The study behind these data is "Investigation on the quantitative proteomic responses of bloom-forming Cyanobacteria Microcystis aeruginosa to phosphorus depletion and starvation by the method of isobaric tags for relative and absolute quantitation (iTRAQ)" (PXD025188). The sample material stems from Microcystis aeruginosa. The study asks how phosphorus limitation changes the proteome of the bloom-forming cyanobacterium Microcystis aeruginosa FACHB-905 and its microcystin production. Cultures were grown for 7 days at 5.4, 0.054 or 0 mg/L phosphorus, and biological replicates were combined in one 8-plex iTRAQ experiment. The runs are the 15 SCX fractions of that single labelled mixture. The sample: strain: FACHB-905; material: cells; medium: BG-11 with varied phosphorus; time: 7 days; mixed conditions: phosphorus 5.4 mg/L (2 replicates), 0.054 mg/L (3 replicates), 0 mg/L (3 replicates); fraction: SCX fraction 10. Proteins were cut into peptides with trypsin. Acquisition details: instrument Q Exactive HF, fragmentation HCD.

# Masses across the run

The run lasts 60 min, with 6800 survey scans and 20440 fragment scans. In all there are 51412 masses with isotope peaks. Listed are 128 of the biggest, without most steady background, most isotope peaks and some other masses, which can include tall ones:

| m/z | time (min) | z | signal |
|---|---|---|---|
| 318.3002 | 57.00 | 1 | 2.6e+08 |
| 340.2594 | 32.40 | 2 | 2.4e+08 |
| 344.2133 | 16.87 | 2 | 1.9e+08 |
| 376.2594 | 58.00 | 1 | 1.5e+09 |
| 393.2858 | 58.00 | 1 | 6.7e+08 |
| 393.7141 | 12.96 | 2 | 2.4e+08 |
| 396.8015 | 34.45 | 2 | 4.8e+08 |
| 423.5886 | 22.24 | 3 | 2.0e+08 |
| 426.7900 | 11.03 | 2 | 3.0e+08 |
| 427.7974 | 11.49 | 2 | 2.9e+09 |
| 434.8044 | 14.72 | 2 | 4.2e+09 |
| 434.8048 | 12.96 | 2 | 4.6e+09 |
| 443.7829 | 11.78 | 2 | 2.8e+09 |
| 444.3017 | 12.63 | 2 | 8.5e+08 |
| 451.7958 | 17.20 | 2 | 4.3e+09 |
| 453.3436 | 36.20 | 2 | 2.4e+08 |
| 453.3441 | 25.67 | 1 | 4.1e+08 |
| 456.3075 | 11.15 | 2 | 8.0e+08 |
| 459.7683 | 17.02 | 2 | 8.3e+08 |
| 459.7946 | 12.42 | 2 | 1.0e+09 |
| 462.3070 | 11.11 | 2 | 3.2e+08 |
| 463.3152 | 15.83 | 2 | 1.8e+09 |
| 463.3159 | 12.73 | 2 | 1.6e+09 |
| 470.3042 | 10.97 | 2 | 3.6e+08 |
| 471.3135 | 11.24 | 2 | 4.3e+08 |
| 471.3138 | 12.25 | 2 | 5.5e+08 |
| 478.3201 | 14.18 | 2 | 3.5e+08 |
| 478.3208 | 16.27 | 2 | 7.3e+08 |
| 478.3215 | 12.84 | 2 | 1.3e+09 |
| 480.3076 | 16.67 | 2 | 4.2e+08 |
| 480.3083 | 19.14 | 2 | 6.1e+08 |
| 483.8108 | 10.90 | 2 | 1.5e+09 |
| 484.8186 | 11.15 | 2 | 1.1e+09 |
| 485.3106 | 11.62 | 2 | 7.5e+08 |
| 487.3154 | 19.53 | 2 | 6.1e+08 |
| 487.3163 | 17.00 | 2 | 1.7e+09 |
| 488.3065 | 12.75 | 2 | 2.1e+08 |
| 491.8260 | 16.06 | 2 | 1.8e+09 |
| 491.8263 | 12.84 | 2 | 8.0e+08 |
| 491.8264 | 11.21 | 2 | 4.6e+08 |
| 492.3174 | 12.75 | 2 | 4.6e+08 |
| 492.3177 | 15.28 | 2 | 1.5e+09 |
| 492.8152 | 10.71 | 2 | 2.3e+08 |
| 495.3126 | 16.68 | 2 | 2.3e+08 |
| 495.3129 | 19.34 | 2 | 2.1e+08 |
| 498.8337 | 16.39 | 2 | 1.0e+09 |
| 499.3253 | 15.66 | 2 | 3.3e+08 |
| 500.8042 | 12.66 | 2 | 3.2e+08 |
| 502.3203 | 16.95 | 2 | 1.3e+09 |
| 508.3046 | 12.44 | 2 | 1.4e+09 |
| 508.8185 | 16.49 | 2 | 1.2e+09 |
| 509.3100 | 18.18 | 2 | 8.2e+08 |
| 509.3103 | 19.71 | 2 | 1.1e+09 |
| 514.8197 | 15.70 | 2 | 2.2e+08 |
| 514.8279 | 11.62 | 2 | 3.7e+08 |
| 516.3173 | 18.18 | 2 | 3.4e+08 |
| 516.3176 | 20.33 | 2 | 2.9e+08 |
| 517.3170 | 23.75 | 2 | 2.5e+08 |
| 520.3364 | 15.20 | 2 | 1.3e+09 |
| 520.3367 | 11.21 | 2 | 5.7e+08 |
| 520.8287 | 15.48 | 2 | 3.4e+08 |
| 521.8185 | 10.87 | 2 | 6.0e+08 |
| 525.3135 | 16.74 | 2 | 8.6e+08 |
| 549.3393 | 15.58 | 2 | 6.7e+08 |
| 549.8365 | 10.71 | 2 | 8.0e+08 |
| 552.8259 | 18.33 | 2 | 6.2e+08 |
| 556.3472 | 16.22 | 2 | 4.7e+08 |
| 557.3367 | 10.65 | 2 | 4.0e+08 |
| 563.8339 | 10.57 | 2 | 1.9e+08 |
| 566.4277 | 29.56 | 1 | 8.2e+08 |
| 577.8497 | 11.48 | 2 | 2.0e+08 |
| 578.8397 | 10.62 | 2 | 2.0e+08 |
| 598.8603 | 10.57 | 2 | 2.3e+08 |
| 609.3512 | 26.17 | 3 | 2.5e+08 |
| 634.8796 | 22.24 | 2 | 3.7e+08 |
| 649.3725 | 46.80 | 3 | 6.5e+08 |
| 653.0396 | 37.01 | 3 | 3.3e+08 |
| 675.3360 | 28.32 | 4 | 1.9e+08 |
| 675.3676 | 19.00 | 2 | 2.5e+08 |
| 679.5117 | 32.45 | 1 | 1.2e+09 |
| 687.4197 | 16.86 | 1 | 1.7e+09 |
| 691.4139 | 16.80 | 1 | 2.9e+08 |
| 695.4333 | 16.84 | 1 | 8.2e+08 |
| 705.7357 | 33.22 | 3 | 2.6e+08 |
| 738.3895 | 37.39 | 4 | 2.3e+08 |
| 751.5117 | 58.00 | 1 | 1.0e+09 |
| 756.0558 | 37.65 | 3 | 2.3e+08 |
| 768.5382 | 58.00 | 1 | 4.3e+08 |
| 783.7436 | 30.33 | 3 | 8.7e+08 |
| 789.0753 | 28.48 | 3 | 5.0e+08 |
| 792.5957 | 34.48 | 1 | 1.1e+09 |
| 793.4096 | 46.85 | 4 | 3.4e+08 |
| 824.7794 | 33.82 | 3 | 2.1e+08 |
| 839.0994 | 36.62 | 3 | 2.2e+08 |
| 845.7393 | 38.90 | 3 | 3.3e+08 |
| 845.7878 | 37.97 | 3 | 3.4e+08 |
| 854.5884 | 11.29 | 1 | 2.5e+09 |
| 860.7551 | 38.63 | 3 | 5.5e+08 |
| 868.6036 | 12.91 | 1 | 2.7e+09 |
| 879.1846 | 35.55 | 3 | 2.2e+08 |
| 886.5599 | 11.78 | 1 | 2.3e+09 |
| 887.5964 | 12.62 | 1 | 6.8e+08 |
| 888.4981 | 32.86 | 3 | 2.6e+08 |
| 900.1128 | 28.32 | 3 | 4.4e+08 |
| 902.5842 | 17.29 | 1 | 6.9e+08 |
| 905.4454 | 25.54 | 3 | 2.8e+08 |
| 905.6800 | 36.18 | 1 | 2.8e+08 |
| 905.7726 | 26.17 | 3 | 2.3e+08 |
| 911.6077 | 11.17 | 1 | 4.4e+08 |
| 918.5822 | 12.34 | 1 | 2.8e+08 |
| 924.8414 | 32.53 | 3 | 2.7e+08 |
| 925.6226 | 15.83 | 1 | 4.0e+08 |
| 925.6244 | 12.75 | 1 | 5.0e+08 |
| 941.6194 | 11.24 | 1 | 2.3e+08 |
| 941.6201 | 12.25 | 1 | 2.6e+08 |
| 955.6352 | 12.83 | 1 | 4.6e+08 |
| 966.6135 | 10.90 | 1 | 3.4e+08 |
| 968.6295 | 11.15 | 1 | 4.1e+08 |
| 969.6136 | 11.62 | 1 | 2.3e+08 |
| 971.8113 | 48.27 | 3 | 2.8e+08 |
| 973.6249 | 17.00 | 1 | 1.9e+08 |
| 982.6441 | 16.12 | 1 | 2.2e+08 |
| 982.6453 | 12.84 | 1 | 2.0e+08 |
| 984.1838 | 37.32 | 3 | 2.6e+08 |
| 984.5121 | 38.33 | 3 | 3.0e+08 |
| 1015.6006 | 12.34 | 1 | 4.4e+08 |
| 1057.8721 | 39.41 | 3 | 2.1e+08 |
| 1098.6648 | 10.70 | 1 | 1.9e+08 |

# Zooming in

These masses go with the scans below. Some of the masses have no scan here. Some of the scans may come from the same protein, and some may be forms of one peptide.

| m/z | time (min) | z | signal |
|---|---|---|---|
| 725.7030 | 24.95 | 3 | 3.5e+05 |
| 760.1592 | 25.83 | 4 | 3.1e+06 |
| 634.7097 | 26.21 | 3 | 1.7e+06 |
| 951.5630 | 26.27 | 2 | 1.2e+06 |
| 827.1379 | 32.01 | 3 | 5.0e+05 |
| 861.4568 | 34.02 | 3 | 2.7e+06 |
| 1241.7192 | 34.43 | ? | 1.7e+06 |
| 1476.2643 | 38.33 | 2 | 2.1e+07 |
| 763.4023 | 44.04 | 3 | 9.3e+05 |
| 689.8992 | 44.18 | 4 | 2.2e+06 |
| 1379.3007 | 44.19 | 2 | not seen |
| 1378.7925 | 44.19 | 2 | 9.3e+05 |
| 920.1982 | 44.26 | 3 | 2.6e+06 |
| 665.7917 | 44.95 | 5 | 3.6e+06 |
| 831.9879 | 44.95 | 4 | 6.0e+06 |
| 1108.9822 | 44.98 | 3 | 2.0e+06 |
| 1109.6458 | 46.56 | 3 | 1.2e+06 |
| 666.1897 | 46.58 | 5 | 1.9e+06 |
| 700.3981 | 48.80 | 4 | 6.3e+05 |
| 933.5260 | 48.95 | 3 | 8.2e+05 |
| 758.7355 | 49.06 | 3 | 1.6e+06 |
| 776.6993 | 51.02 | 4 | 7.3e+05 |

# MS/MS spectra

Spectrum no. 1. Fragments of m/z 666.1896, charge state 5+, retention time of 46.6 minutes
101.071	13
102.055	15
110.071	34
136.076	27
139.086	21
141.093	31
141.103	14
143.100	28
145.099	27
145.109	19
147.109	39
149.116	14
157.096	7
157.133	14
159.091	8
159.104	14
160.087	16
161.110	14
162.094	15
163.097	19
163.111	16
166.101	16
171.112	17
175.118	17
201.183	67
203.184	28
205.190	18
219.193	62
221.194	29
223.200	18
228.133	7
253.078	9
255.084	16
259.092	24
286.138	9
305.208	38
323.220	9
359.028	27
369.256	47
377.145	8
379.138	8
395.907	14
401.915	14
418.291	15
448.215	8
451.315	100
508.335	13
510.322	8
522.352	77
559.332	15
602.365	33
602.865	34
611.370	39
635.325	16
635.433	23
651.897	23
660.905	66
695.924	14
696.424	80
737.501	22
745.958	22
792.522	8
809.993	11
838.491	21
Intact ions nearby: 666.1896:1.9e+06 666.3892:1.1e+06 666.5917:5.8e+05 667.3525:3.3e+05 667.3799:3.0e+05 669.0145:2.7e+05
Fragment ions: 451.315 (y1 +K[+304.2054]) | 522.352 (y2 +A) | 635.433 (y3 +L) | 737.501 (b1 +[+304.2054]-K[+304.2054]) | 369.256 (b1²⁺) | 510.322 (b4²⁺ +PAN) | 611.370 (b6²⁺ +TT) | 660.905 (b7²⁺ +V) | 696.424 (b8²⁺ +A) | 745.958 (b9²⁺ +V) | 809.993 (b10²⁺ +Q) | 838.491 (b11²⁺ +G) | 602.365 (b6-H2O²⁺) | 602.865 (b6-NH3²⁺) | 651.897 (b7-H2O²⁺) | 228.133 (int GAV) | 286.138 (int VAD) | 377.145 (int GFGN[+0.9840]) | 101.071 (Imm-Q) | 305.208 (whole tag)
Proposed peptide: [+304.2054]-K[+304.2054]PANTTVAVQGFGN[+0.9840]AGAVVADLLAK[+304.2054] with an M+1 precursor (confidence 0.70); or [+304.2054]-K[+304.2054]PANTTVAVQGFGNAGAVVADLLAK[+304.2054] with an M+2 precursor (confidence 0.20)
A deamidated peptide is hard to tell from a heavier isotope of the unmodified one.
From: Glutamate dehydrogenase (gdhA, B0JQI9)

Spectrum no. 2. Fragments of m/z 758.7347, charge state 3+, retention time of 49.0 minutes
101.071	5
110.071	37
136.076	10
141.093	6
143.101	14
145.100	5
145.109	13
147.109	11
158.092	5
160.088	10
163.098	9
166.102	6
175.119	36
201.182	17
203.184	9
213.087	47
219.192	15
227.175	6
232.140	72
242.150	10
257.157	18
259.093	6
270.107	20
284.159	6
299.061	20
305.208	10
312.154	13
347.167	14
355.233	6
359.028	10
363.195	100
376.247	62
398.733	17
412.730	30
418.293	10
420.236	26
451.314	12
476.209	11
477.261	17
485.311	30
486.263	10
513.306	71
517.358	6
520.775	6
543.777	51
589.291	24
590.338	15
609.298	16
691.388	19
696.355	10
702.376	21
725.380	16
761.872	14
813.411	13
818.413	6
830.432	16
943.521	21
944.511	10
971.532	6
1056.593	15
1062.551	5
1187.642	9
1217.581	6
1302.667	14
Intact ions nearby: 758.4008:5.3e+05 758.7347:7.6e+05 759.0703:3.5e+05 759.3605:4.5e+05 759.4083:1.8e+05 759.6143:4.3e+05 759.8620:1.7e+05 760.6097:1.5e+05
Fragment ions: 175.119 (y1 +R) | 232.140 (y2 +G) | 347.167 (y3 +D) | 476.209 (y4 +E) | 589.291 (y5 +L) | 702.376 (y6 +I) | 830.432 (y7 +Q) | 943.521 (y8 +L) | 1056.593 (y9 +L) | 1187.642 (y10 +M) | 1302.667 (y11 +N[+0.9840]) | 376.247 (b1 +[+304.2054]-A) | 513.306 (b2 +H) | 257.157 (b2²⁺) | 725.380 (b4 +PD) | 363.195 (b4²⁺) | 412.730 (b5²⁺ +V) | 971.532 (b6 +F) | 486.263 (b6²⁺) | 543.777 (b7²⁺ +N[+0.9840]) | 1217.581 (b8 +M) | 609.298 (b8²⁺) | 158.092 (y1-NH3) | 813.411 (y7-NH3) | 477.261 (b6-H2O²⁺) | 485.311 (a2) | 213.087 (int PD) | 227.175 (int LL) | 242.150 (int LQ) | 312.154 (int PDV) | 355.233 (int LLQ) | 101.071 (Imm-Q) | 110.071 (Imm-H) | 305.208 (whole tag)
Proposed peptide: [+304.2054]-AHPDVFN[+0.9840]MLLQILEDGR with an M+1 precursor (confidence 0.90)
From: ATP-dependent Clp protease ATPase subunit (MAE_59550, B0JJ69)

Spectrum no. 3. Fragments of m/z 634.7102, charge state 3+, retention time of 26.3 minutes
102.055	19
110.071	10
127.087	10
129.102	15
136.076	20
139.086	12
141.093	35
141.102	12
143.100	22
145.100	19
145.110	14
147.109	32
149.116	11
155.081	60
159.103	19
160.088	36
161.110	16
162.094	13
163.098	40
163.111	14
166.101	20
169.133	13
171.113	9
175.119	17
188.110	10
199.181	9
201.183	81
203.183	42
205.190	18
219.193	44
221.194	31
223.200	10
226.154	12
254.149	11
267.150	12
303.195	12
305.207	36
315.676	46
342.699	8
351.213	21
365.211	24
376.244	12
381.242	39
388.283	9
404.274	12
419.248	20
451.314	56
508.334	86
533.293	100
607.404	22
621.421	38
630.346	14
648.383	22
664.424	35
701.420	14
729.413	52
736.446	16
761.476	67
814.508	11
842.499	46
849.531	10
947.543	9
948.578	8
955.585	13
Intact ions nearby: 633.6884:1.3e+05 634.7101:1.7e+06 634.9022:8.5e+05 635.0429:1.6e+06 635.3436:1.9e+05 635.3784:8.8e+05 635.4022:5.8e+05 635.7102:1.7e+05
Fragment ions: 451.314 (y1 +K[+304.2054]) | 508.334 (y2 +G) | 607.404 (y3 +V) | 664.424 (y4 +G) | 761.476 (y5 +P) | 381.242 (y5²⁺) | 947.543 (y7 +GE) | 419.248 (b1 +[+304.2054]-N) | 533.293 (b2 +N) | 630.346 (b3 +P) | 729.413 (b4 +V) | 842.499 (b5 +L) | 955.585 (b6 +I) | 701.420 (a4) | 814.508 (a5) | 254.149 (int PGV) | 102.055 (Imm-E) | 305.207 (whole tag)
Proposed peptide: [+304.2054]-NNPVLIGEPGVGK[+304.2054] (confidence 0.99)
From: ATP-dependent Clp protease ATPase subunit (MAE_59550, B0JJ69)

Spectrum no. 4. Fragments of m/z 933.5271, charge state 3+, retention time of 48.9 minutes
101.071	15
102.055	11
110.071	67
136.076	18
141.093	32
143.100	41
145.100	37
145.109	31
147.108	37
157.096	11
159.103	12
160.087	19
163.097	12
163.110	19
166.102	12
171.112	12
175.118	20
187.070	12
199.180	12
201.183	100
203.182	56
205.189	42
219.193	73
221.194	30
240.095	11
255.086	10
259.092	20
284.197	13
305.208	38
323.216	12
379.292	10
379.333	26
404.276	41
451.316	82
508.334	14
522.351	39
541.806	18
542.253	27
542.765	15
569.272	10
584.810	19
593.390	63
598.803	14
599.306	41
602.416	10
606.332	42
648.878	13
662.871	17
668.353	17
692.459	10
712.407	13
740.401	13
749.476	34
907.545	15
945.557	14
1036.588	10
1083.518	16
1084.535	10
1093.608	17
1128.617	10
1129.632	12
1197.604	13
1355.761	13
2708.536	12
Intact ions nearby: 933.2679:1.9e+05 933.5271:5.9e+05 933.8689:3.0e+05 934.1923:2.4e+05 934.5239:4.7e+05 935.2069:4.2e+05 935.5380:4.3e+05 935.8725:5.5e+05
Fragment ions: 451.316 (y1 +K[+304.2054]) | 522.351 (y2 +A) | 593.390 (y3 +A) | 692.459 (y4 +V) | 749.476 (y5 +G) | 907.545 (y7 +GT) | 1036.588 (y8 +E) | 1093.608 (y9 +G) | 171.112 (b2 +LG) | 569.272 (b5 +HNF) | 668.353 (b6 +V) | 1083.518 (b10) | 598.803 (b11²⁺ +I) | 740.401 (b14²⁺ +LLG) | 284.197 (int LLG) | 101.071 (Imm-Q) | 102.055 (Imm-E) | 110.071 (Imm-H)
Proposed peptide: LGHNFVGTEQILLGLIGEGTGVAAK[+304.2054] (confidence 0.99)
From: ATP-dependent Clp protease ATPase subunit (MAE_59550, B0JJ69)

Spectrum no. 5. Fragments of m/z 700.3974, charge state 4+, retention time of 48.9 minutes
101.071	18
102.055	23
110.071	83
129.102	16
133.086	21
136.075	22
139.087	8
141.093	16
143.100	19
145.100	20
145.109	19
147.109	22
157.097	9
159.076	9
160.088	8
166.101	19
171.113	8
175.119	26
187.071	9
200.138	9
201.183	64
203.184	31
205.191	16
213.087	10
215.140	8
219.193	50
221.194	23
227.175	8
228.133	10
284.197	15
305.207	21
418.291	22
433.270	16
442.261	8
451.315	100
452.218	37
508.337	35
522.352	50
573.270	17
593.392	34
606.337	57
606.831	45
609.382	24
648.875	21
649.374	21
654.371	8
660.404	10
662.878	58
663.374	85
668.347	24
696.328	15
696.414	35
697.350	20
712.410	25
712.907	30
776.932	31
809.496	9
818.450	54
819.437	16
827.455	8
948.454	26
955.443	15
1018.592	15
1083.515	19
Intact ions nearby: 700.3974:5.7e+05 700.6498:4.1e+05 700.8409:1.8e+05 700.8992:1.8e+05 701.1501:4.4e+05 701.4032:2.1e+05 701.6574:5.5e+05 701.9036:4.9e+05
Same neutral mass as scan 4, in a different charge state and at about the same time. Recurring here: that scan's b2, b6, b10, y1, y2 and y3.
Fragment ions: 451.315 (y1 +K[+304.2054]) | 522.352 (y2 +A) | 593.392 (y3 +A) | 171.113 (b2 +LG) | 668.347 (b6) | 1083.515 (b10) | 228.133 (int GVA) | 284.197 (int LLG) | 101.071 (Imm-Q) | 102.055 (Imm-E) | 110.071 (Imm-H)
Proposed peptide: LGHNFVGTEQILLGLIGEGTGVAAK[+304.2054] (confidence 0.90)
From: ATP-dependent Clp protease ATPase subunit (MAE_59550, B0JJ69)

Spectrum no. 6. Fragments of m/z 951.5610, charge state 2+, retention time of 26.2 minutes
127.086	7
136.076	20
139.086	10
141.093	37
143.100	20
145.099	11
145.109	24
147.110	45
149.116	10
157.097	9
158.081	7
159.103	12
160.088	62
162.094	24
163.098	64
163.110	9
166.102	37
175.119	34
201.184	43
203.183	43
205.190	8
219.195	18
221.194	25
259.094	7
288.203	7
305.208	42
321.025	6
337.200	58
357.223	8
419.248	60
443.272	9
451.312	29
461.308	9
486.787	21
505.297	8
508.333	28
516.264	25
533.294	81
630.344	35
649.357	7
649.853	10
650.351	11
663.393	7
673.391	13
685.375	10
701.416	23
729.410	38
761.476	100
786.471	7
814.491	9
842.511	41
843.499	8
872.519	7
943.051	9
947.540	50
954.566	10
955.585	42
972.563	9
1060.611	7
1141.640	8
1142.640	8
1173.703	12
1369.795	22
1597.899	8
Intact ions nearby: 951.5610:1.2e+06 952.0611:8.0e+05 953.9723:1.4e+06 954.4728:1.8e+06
Same neutral mass as scan 3, in a different charge state and at about the same time. The peaks in common include that scan's b3, b4, b5, b6, y1, y2, y5 and y7.
Fragment ions: 451.312 (y1 +K[+304.2054]) | 508.333 (y2 +G) | 761.476 (y5 +PGV) | 947.540 (y7 +GE) | 1060.611 (y8 +I) | 1173.703 (y9 +L) | 419.248 (b1 +[+304.2054]-N) | 533.294 (b2 +N) | 630.344 (b3 +P) | 729.410 (b4 +V) | 842.511 (b5 +L) | 955.585 (b6 +I) | 1141.640 (b8 +GE) | 872.519 (y6-H2O) | 516.264 (b2-NH3) | 505.297 (a2) | 701.416 (a4) | 943.051 (precursor-NH3²⁺) | 305.208 (whole tag) | 1142.640 (b8+i)
Proposed peptide: [+304.2054]-NNPVLIGEPGVGK[+304.2054] (confidence 0.99)
From: ATP-dependent Clp protease ATPase subunit (MAE_59550, B0JJ69)

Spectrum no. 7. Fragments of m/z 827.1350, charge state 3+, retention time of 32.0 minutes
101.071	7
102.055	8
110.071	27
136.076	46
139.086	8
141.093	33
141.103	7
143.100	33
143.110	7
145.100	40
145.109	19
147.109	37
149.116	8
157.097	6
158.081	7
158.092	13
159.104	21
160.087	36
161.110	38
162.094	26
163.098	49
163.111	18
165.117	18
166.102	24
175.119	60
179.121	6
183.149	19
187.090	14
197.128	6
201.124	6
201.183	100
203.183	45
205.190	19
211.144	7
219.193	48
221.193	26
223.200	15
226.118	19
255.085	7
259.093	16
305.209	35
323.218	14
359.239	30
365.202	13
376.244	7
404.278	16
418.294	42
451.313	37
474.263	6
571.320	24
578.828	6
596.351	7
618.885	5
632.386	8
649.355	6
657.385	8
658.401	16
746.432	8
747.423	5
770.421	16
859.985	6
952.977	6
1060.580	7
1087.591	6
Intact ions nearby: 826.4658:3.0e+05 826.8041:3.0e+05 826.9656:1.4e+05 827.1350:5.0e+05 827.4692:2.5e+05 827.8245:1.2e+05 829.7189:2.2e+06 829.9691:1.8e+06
Fragment ions: 175.119 (y1 +R) | 359.239 (y3 +AL) | 474.263 (y4 +N[+0.9840]) | 571.320 (y5 +P) | 596.351 (y8²⁺ +STK[+304.2054]) | 418.294 (b1 +[+304.2054]-I) | 632.386 (b3 +VD) | 747.423 (b4 +N[+0.9840]) | 1060.580 (b7 +AIE) | 158.092 (y1-NH3) | 1087.591 (b15-H2O²⁺) | 102.055 (Imm-E)
Proposed peptide: [+304.2054]-IVDN[+0.9840]AIELDSTK[+304.2054]PN[+0.9840]ALR (confidence 0.65); or [+304.2054]-IVDNAIELDSTK[+304.2054]PN[+0.9840]ALR with an M+1 precursor (confidence 0.25)
A deamidated peptide is hard to tell from a heavier isotope of the unmodified one.
From: Trk system potassium uptake protein (trkA, B0JWK7)

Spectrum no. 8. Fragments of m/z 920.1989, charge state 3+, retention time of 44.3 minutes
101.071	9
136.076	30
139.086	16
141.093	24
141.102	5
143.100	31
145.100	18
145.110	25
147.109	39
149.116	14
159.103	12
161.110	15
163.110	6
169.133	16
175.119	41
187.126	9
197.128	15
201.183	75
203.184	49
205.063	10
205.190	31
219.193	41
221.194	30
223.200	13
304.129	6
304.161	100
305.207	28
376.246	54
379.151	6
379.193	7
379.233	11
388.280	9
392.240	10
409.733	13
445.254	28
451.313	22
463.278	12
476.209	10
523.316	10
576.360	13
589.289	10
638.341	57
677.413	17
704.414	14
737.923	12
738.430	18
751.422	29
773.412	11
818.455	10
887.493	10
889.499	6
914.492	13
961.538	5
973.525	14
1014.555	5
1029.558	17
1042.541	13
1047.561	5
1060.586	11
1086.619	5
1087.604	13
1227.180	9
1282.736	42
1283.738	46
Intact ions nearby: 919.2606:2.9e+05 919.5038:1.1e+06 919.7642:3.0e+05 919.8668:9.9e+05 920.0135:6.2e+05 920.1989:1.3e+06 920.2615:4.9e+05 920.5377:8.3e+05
Fragment ions: 175.119 (y1 +R) | 304.161 (y2 +E) | 476.209 (y4 +GD) | 589.289 (y5 +L) | 773.412 (y7 +AI) | 973.525 (y9 +SL) | 1086.619 (y10 +I) | 1282.736 (y12 +PV) | 376.246 (b1 +[+304.2054]-A) | 523.316 (b2 +F) | 638.341 (b3 +D) | 751.422 (b4 +L) | 914.492 (b5 +Y) | 1042.541 (b6 +Q) | 737.923 (b7²⁺ +K[+304.2054]) | 1014.555 (a6) | 101.071 (Imm-Q) | 136.076 (Imm-Y) | 738.430 (b7²⁺+i) | 1283.738 (y12+i)
Proposed peptide: [+304.2054]-AFDLYQK[+304.2054]PVISLAILGDER with an M+2 precursor (confidence 0.99)
From: Uncharacterized protein (MAE_58510, B0JIW5)

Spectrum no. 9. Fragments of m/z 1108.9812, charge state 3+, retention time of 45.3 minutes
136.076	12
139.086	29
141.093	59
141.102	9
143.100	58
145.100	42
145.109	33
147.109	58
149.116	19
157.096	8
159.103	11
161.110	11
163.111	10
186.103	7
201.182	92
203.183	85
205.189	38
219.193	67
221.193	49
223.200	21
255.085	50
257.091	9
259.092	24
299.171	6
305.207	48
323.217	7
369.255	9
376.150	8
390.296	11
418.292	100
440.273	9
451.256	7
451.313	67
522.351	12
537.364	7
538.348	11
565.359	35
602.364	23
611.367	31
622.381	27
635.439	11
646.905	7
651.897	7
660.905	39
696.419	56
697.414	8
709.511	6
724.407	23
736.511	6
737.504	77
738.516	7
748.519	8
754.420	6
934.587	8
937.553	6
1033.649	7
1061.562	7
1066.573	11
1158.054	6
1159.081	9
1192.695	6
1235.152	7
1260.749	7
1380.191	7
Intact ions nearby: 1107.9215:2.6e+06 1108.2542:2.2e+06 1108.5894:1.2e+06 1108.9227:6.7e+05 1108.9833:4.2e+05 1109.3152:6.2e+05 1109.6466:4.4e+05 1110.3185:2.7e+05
Fragment ions: 451.313 (y1 +K[+304.2054]) | 522.351 (y2 +A) | 635.439 (y3 +L) | 748.519 (y4 +L) | 934.587 (y6 +AD) | 1033.649 (y7 +V) | 1260.749 (y10 +GAV) | 737.504 (b1 +[+304.2054]-K[+304.2054]) | 369.255 (b1²⁺) | 611.367 (b6²⁺) | 660.905 (b7²⁺ +V) | 696.419 (b8²⁺ +A) | 622.381 (y10-NH3²⁺) | 602.364 (b6-H2O²⁺) | 651.897 (b7-H2O²⁺) | 709.511 (a1) | 299.171 (int AVQ)
Proposed peptide: [+304.2054]-K[+304.2054]PANTTVAVQGFGNAGAVVADLLAK[+304.2054] (confidence 0.90)
From: Glutamate dehydrogenase (gdhA, B0JQI9)

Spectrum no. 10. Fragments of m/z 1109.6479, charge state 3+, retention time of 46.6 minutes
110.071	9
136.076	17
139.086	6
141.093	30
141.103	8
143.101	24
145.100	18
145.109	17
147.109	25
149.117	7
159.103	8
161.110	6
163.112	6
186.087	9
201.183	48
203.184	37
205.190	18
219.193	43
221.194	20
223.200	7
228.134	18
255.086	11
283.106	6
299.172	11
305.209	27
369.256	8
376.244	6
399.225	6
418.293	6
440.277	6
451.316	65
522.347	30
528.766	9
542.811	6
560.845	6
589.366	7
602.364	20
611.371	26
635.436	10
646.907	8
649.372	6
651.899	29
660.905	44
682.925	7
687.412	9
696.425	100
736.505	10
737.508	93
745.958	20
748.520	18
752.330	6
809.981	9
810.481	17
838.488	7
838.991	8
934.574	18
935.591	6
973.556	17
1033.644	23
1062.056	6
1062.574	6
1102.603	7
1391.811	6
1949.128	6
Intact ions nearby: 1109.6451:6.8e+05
Fragment ions: 451.316 (y1 +K[+304.2054]) | 522.347 (y2 +A) | 635.436 (y3 +L) | 748.520 (y4 +L) | 934.574 (y6 +AD) | 1033.644 (y7 +V) | 737.508 (b1 +[+304.2054]-K[+304.2054]) | 369.256 (b1²⁺) | 560.845 (b5²⁺) | 611.371 (b6²⁺ +T) | 660.905 (b7²⁺ +V) | 1391.811 (b8 +A) | 696.425 (b8²⁺) | 745.958 (b9²⁺ +V) | 809.981 (b10²⁺ +Q) | 838.488 (b11²⁺ +G) | 602.364 (b6-H2O²⁺) | 651.899 (b7-H2O²⁺) | 687.412 (b8-H2O²⁺) | 186.087 (int AN) | 228.134 (int VQ) | 299.172 (int AVQ) | 305.209 (whole tag) | 810.481 (b10²⁺+i) | 838.991 (b11²⁺+i)
Proposed peptide: [+304.2054]-K[+304.2054]PANTTVAVQGFGNAGAVVADLLAK[+304.2054] with an M+2 precursor (confidence 0.45); or [+304.2054]-K[+304.2054]PANTTVAVQGFGN[+0.9840]AGAVVADLLAK[+304.2054] with an M+1 precursor (confidence 0.30); or [+304.2054]-K[+304.2054]PANTTVAVQ[+0.9840]GFGNAGAVVADLLAK[+304.2054] with an M+1 precursor (confidence 0.25)
A deamidated peptide is hard to tell from a heavier isotope of the unmodified one.
From: Glutamate dehydrogenase (gdhA, B0JQI9)

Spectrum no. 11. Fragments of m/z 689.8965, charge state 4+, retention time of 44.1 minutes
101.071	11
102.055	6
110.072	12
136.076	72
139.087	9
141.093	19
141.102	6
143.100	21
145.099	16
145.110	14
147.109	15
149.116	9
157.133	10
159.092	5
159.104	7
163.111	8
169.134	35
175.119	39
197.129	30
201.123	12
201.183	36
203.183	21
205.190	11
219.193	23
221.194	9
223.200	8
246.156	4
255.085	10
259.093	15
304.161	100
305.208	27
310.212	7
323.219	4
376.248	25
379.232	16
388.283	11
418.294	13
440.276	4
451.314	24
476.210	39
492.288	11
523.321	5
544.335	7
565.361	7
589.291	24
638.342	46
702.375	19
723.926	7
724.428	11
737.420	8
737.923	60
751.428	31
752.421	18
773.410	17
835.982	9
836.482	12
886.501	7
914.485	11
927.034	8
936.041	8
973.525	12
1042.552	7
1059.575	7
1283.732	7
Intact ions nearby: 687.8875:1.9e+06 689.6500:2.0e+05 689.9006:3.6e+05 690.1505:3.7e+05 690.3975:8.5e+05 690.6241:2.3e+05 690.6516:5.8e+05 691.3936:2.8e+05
Fragment ions: 175.119 (y1 +R) | 304.161 (y2 +E) | 476.210 (y4 +GD) | 589.291 (y5 +L) | 702.375 (y6 +I) | 773.410 (y7 +A) | 886.501 (y8 +L) | 973.525 (y9 +S) | 376.248 (b1 +[+304.2054]-A) | 523.321 (b2 +F) | 638.342 (b3 +D) | 751.428 (b4 +L) | 914.485 (b5 +Y) | 1042.552 (b6 +Q) | 737.923 (b7²⁺ +K[+304.2054]) | 835.982 (b9²⁺ +PV) | 936.041 (b11²⁺ +IS) | 927.034 (b11-H2O²⁺) | 169.134 (int PV-CO) | 197.129 (int PV) | 201.123 (int IS) | 310.212 (int PVI) | 724.428 (int YQK[+304.2054]) | 101.071 (Imm-Q) | 102.055 (Imm-E) | 136.076 (Imm-Y) | 305.208 (whole tag) | 836.482 (b9²⁺+i)
Proposed peptide: [+304.2054]-AFDLYQK[+304.2054]PVISLAILGDER (confidence 0.99)
From: Uncharacterized protein (MAE_58510, B0JIW5)

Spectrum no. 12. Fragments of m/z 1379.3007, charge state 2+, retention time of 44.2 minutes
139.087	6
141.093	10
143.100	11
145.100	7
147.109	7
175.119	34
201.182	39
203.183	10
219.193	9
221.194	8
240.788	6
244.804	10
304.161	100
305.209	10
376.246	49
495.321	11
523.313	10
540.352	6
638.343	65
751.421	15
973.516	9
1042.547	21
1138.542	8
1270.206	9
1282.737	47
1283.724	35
Fragment ions: 175.119 (y1 +R) | 304.161 (y2 +E) | 973.516 (y9) | 1282.737 (y12 +PVI) | 376.246 (b1 +[+304.2054]-A) | 523.313 (b2 +F) | 638.343 (b3 +D) | 751.421 (b4 +L) | 1042.547 (b6 +YQ) | 495.321 (a2) | 305.209 (whole tag)
Proposed peptide: [+304.2054]-AFDLYQK[+304.2054]PVISLAILGDER with an M+1 precursor (confidence 0.99)
From: Uncharacterized protein (MAE_58510, B0JIW5)

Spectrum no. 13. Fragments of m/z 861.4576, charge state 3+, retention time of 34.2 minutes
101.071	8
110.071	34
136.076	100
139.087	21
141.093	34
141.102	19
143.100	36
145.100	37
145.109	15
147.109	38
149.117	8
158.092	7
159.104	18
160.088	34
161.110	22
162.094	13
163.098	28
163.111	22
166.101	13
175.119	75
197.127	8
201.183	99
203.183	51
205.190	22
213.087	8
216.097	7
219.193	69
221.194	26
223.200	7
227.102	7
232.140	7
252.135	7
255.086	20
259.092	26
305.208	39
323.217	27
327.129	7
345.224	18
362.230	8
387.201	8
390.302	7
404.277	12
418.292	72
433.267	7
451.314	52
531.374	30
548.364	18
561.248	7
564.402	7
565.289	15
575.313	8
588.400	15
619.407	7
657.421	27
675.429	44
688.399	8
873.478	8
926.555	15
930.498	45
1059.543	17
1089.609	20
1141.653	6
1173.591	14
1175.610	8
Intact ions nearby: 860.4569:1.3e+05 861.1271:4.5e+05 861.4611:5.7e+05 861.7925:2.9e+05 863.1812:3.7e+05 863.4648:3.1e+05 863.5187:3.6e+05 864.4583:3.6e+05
Fragment ions: 175.119 (y1 +R) | 345.224 (y3 +AV) | 575.313 (y5 +TE) | 688.399 (y6 +L) | 873.478 (y8 +GQ) | 930.498 (y9 +G) | 1059.543 (y10 +E) | 1173.591 (y11 +N) | 418.292 (b1 +[+304.2054]-L) | 531.374 (b2 +I) | 588.400 (b3 +G) | 675.429 (b4 +S) | 926.555 (b7 +PPG) | 1089.609 (b8 +Y) | 158.092 (y1-NH3) | 657.421 (b4-H2O) | 390.302 (a1) | 252.135 (int PPG) | 101.071 (Imm-Q) | 136.076 (Imm-Y)
Proposed peptide: [+304.2054]-LIGSPPGYVGYNEGGQLTEAVR with an M+1 precursor (confidence 0.99)
From: ATP-dependent Clp protease ATPase subunit (MAE_59550, B0JJ69)

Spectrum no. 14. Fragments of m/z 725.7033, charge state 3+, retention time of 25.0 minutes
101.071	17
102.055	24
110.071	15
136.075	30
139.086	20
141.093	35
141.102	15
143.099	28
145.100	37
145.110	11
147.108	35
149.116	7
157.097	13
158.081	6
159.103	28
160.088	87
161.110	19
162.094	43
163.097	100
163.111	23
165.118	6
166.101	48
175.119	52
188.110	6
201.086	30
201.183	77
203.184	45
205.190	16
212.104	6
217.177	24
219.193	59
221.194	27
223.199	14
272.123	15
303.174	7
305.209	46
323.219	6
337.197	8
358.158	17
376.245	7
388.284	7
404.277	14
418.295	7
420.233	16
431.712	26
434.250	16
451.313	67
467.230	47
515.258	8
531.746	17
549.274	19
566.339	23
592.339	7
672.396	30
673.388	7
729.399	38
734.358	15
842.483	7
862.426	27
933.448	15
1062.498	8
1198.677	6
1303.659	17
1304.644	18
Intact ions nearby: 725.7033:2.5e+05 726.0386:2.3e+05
Fragment ions: 451.313 (y1 +K[+304.2054]) | 566.339 (y2 +D) | 729.399 (y3 +Y) | 842.483 (y4 +L) | 434.250 (b1 +[+304.2054]-E) | 549.274 (b2 +D) | 734.358 (b4 +GQ) | 933.448 (b6 +QA) | 1062.498 (b7 +E) | 101.071 (Imm-Q) | 102.055 (Imm-E) | 136.075 (Imm-Y) | 305.209 (whole tag)
Proposed peptide: [+304.2054]-EDGQQAEAEALYDK[+304.2054] (confidence 0.99)
From: Photosystem I assembly protein Ycf3 (ycf3, B0JVY3)

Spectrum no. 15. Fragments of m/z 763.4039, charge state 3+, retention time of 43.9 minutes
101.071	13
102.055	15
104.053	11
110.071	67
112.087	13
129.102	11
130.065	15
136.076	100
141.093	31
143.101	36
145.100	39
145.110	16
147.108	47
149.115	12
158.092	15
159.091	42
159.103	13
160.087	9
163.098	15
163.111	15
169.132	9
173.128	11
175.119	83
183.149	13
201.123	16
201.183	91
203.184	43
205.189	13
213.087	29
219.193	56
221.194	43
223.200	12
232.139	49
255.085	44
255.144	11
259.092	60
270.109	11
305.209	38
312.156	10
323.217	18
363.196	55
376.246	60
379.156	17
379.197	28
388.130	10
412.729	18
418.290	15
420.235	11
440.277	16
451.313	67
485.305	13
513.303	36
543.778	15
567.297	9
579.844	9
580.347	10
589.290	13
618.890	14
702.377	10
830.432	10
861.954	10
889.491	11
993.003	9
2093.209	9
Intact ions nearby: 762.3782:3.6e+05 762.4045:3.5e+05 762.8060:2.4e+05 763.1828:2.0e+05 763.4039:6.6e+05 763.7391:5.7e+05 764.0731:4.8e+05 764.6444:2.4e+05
Fragment ions: 175.119 (y1 +R) | 232.139 (y2 +G) | 589.290 (y5 +LED) | 702.377 (y6 +I) | 830.432 (y7 +Q) | 376.246 (b1 +[+304.2054]-A) | 513.303 (b2 +H) | 363.196 (b4²⁺ +PD) | 412.729 (b5²⁺ +V) | 158.092 (y1-NH3) | 101.071 (Imm-Q) | 102.055 (Imm-E) | 104.053 (Imm-M) | 110.071 (Imm-H) | 112.087 (Imm-R-NH3) | 305.209 (whole tag)
Proposed peptide: [+304.2054]-AHPDVFNM[+15.9949]LLQILEDGR (confidence 0.99)
From: ATP-dependent Clp protease ATPase subunit (MAE_59550, B0JJ69)

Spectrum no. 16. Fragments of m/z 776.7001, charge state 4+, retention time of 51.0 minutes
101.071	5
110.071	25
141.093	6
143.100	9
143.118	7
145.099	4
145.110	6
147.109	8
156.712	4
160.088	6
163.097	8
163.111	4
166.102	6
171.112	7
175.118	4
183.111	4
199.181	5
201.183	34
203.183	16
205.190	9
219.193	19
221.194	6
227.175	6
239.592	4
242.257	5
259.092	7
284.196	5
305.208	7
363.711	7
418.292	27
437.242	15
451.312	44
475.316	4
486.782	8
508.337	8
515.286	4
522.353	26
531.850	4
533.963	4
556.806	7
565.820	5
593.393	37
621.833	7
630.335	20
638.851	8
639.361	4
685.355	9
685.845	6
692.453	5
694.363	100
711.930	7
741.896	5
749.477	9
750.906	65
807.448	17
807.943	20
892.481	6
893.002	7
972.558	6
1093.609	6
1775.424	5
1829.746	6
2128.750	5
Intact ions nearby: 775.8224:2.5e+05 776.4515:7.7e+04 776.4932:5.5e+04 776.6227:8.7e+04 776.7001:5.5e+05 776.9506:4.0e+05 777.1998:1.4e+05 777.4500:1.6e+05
Fragment ions: 451.312 (y1 +K[+304.2054]) | 522.353 (y2 +A) | 593.393 (y3 +A) | 692.453 (y4 +V) | 749.477 (y5 +G) | 1093.609 (y9) | 418.292 (b1 +[+304.2054]-L) | 475.316 (b2 +G) | 363.711 (b4²⁺ +HN) | 437.242 (b5²⁺ +F) | 972.558 (b6 +V) | 486.782 (b6²⁺) | 515.286 (b7²⁺ +G) | 565.820 (b8²⁺ +T) | 630.335 (b9²⁺ +E) | 694.363 (b10²⁺ +Q) | 750.906 (b11²⁺ +I) | 807.448 (b12²⁺ +L) | 556.806 (b8-H2O²⁺) | 621.833 (b9-NH3²⁺) | 685.355 (b10-H2O²⁺) | 685.845 (b10-NH3²⁺) | 741.896 (b11-H2O²⁺) | 143.118 (int LG-CO) | 171.112 (int LG) | 199.181 (int IL-CO) | 227.175 (int IL) | 284.196 (int LLG) | 101.071 (Imm-Q) | 110.071 (Imm-H) | 305.208 (whole tag) | 807.943 (b12²⁺+i)
Proposed peptide: [+304.2054]-LGHNFVGTEQILLGLIGEGTGVAAK[+304.2054] with an M+1 precursor (confidence 0.99)
From: ATP-dependent Clp protease ATPase subunit (MAE_59550, B0JJ69)

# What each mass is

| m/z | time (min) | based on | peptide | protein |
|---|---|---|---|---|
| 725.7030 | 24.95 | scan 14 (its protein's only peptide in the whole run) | [+304.2054]-EDGQQAEAEALYDK[+304.2054] | ycf3 (rests on one peptide) |
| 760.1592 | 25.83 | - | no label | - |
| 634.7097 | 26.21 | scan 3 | [+304.2054]-NNPVLIGEPGVGK[+304.2054] | ATP-dependent Clp protease ATPase subunit (B0JJ69) |
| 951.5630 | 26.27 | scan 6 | [+304.2054]-NNPVLIGEPGVGK[+304.2054] | ATP-dependent Clp protease ATPase subunit (B0JJ69) |
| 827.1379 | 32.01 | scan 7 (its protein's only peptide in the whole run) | [+304.2054]-IVDN[+0.9840]AIELDSTK[+304.2054]PN[+0.9840]ALR (uncertain) | trkA (rests on one peptide) |
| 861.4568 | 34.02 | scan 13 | [+304.2054]-LIGSPPGYVGYNEGGQLTEAVR with an M+1 precursor | ATP-dependent Clp protease ATPase subunit (B0JJ69) |
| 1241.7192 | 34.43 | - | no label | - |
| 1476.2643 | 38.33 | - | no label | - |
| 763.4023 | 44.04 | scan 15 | [+304.2054]-AHPDVFNM[+15.9949]LLQILEDGR | ATP-dependent Clp protease ATPase subunit (B0JJ69) |
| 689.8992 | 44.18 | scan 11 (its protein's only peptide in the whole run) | [+304.2054]-AFDLYQK[+304.2054]PVISLAILGDER | Uncharacterized protein (B0JIW5) (rests on one peptide) |
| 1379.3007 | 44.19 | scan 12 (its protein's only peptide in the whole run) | [+304.2054]-AFDLYQK[+304.2054]PVISLAILGDER with an M+1 precursor | Uncharacterized protein (B0JIW5) (rests on one peptide) |
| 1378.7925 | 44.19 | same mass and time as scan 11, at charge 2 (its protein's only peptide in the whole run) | [+304.2054]-AFDLYQK[+304.2054]PVISLAILGDER | Uncharacterized protein (B0JIW5) (rests on one peptide) |
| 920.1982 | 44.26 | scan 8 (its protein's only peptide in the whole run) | [+304.2054]-AFDLYQK[+304.2054]PVISLAILGDER with an M+2 precursor | Uncharacterized protein (B0JIW5) (rests on one peptide) |
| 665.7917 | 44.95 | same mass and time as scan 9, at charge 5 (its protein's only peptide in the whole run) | [+304.2054]-K[+304.2054]PANTTVAVQGFGNAGAVVADLLAK[+304.2054] | gdhA (rests on one peptide) |
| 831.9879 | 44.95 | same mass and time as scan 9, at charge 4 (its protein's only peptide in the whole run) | [+304.2054]-K[+304.2054]PANTTVAVQGFGNAGAVVADLLAK[+304.2054] | gdhA (rests on one peptide) |
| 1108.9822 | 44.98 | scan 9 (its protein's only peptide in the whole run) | [+304.2054]-K[+304.2054]PANTTVAVQGFGNAGAVVADLLAK[+304.2054] | gdhA (rests on one peptide) |
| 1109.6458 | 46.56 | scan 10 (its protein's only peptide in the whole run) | [+304.2054]-K[+304.2054]PANTTVAVQGFGNAGAVVADLLAK[+304.2054] with an M+2 precursor (uncertain) | gdhA (rests on one peptide) |
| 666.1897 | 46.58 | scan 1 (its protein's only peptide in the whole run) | [+304.2054]-K[+304.2054]PANTTVAVQGFGN[+0.9840]AGAVVADLLAK[+304.2054] with an M+1 precursor (uncertain) | gdhA (rests on one peptide) |
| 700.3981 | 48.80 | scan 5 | LGHNFVGTEQILLGLIGEGTGVAAK[+304.2054] | ATP-dependent Clp protease ATPase subunit (B0JJ69) |
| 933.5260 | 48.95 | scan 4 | LGHNFVGTEQILLGLIGEGTGVAAK[+304.2054] | ATP-dependent Clp protease ATPase subunit (B0JJ69) |
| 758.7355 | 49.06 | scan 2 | [+304.2054]-AHPDVFN[+0.9840]MLLQILEDGR with an M+1 precursor | ATP-dependent Clp protease ATPase subunit (B0JJ69) |
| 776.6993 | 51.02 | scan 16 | [+304.2054]-LGHNFVGTEQILLGLIGEGTGVAAK[+304.2054] with an M+1 precursor | ATP-dependent Clp protease ATPase subunit (B0JJ69) |

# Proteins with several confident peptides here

- Scans 2, 3, 4, 5, 6, 13, 15 and 16: 4 peptides of ATP-dependent Clp protease ATPase subunit (MAE_59550, B0JJ69). These scans cover residues 23-47, 202-214, 586-607 and 622-638 of its 821 residues.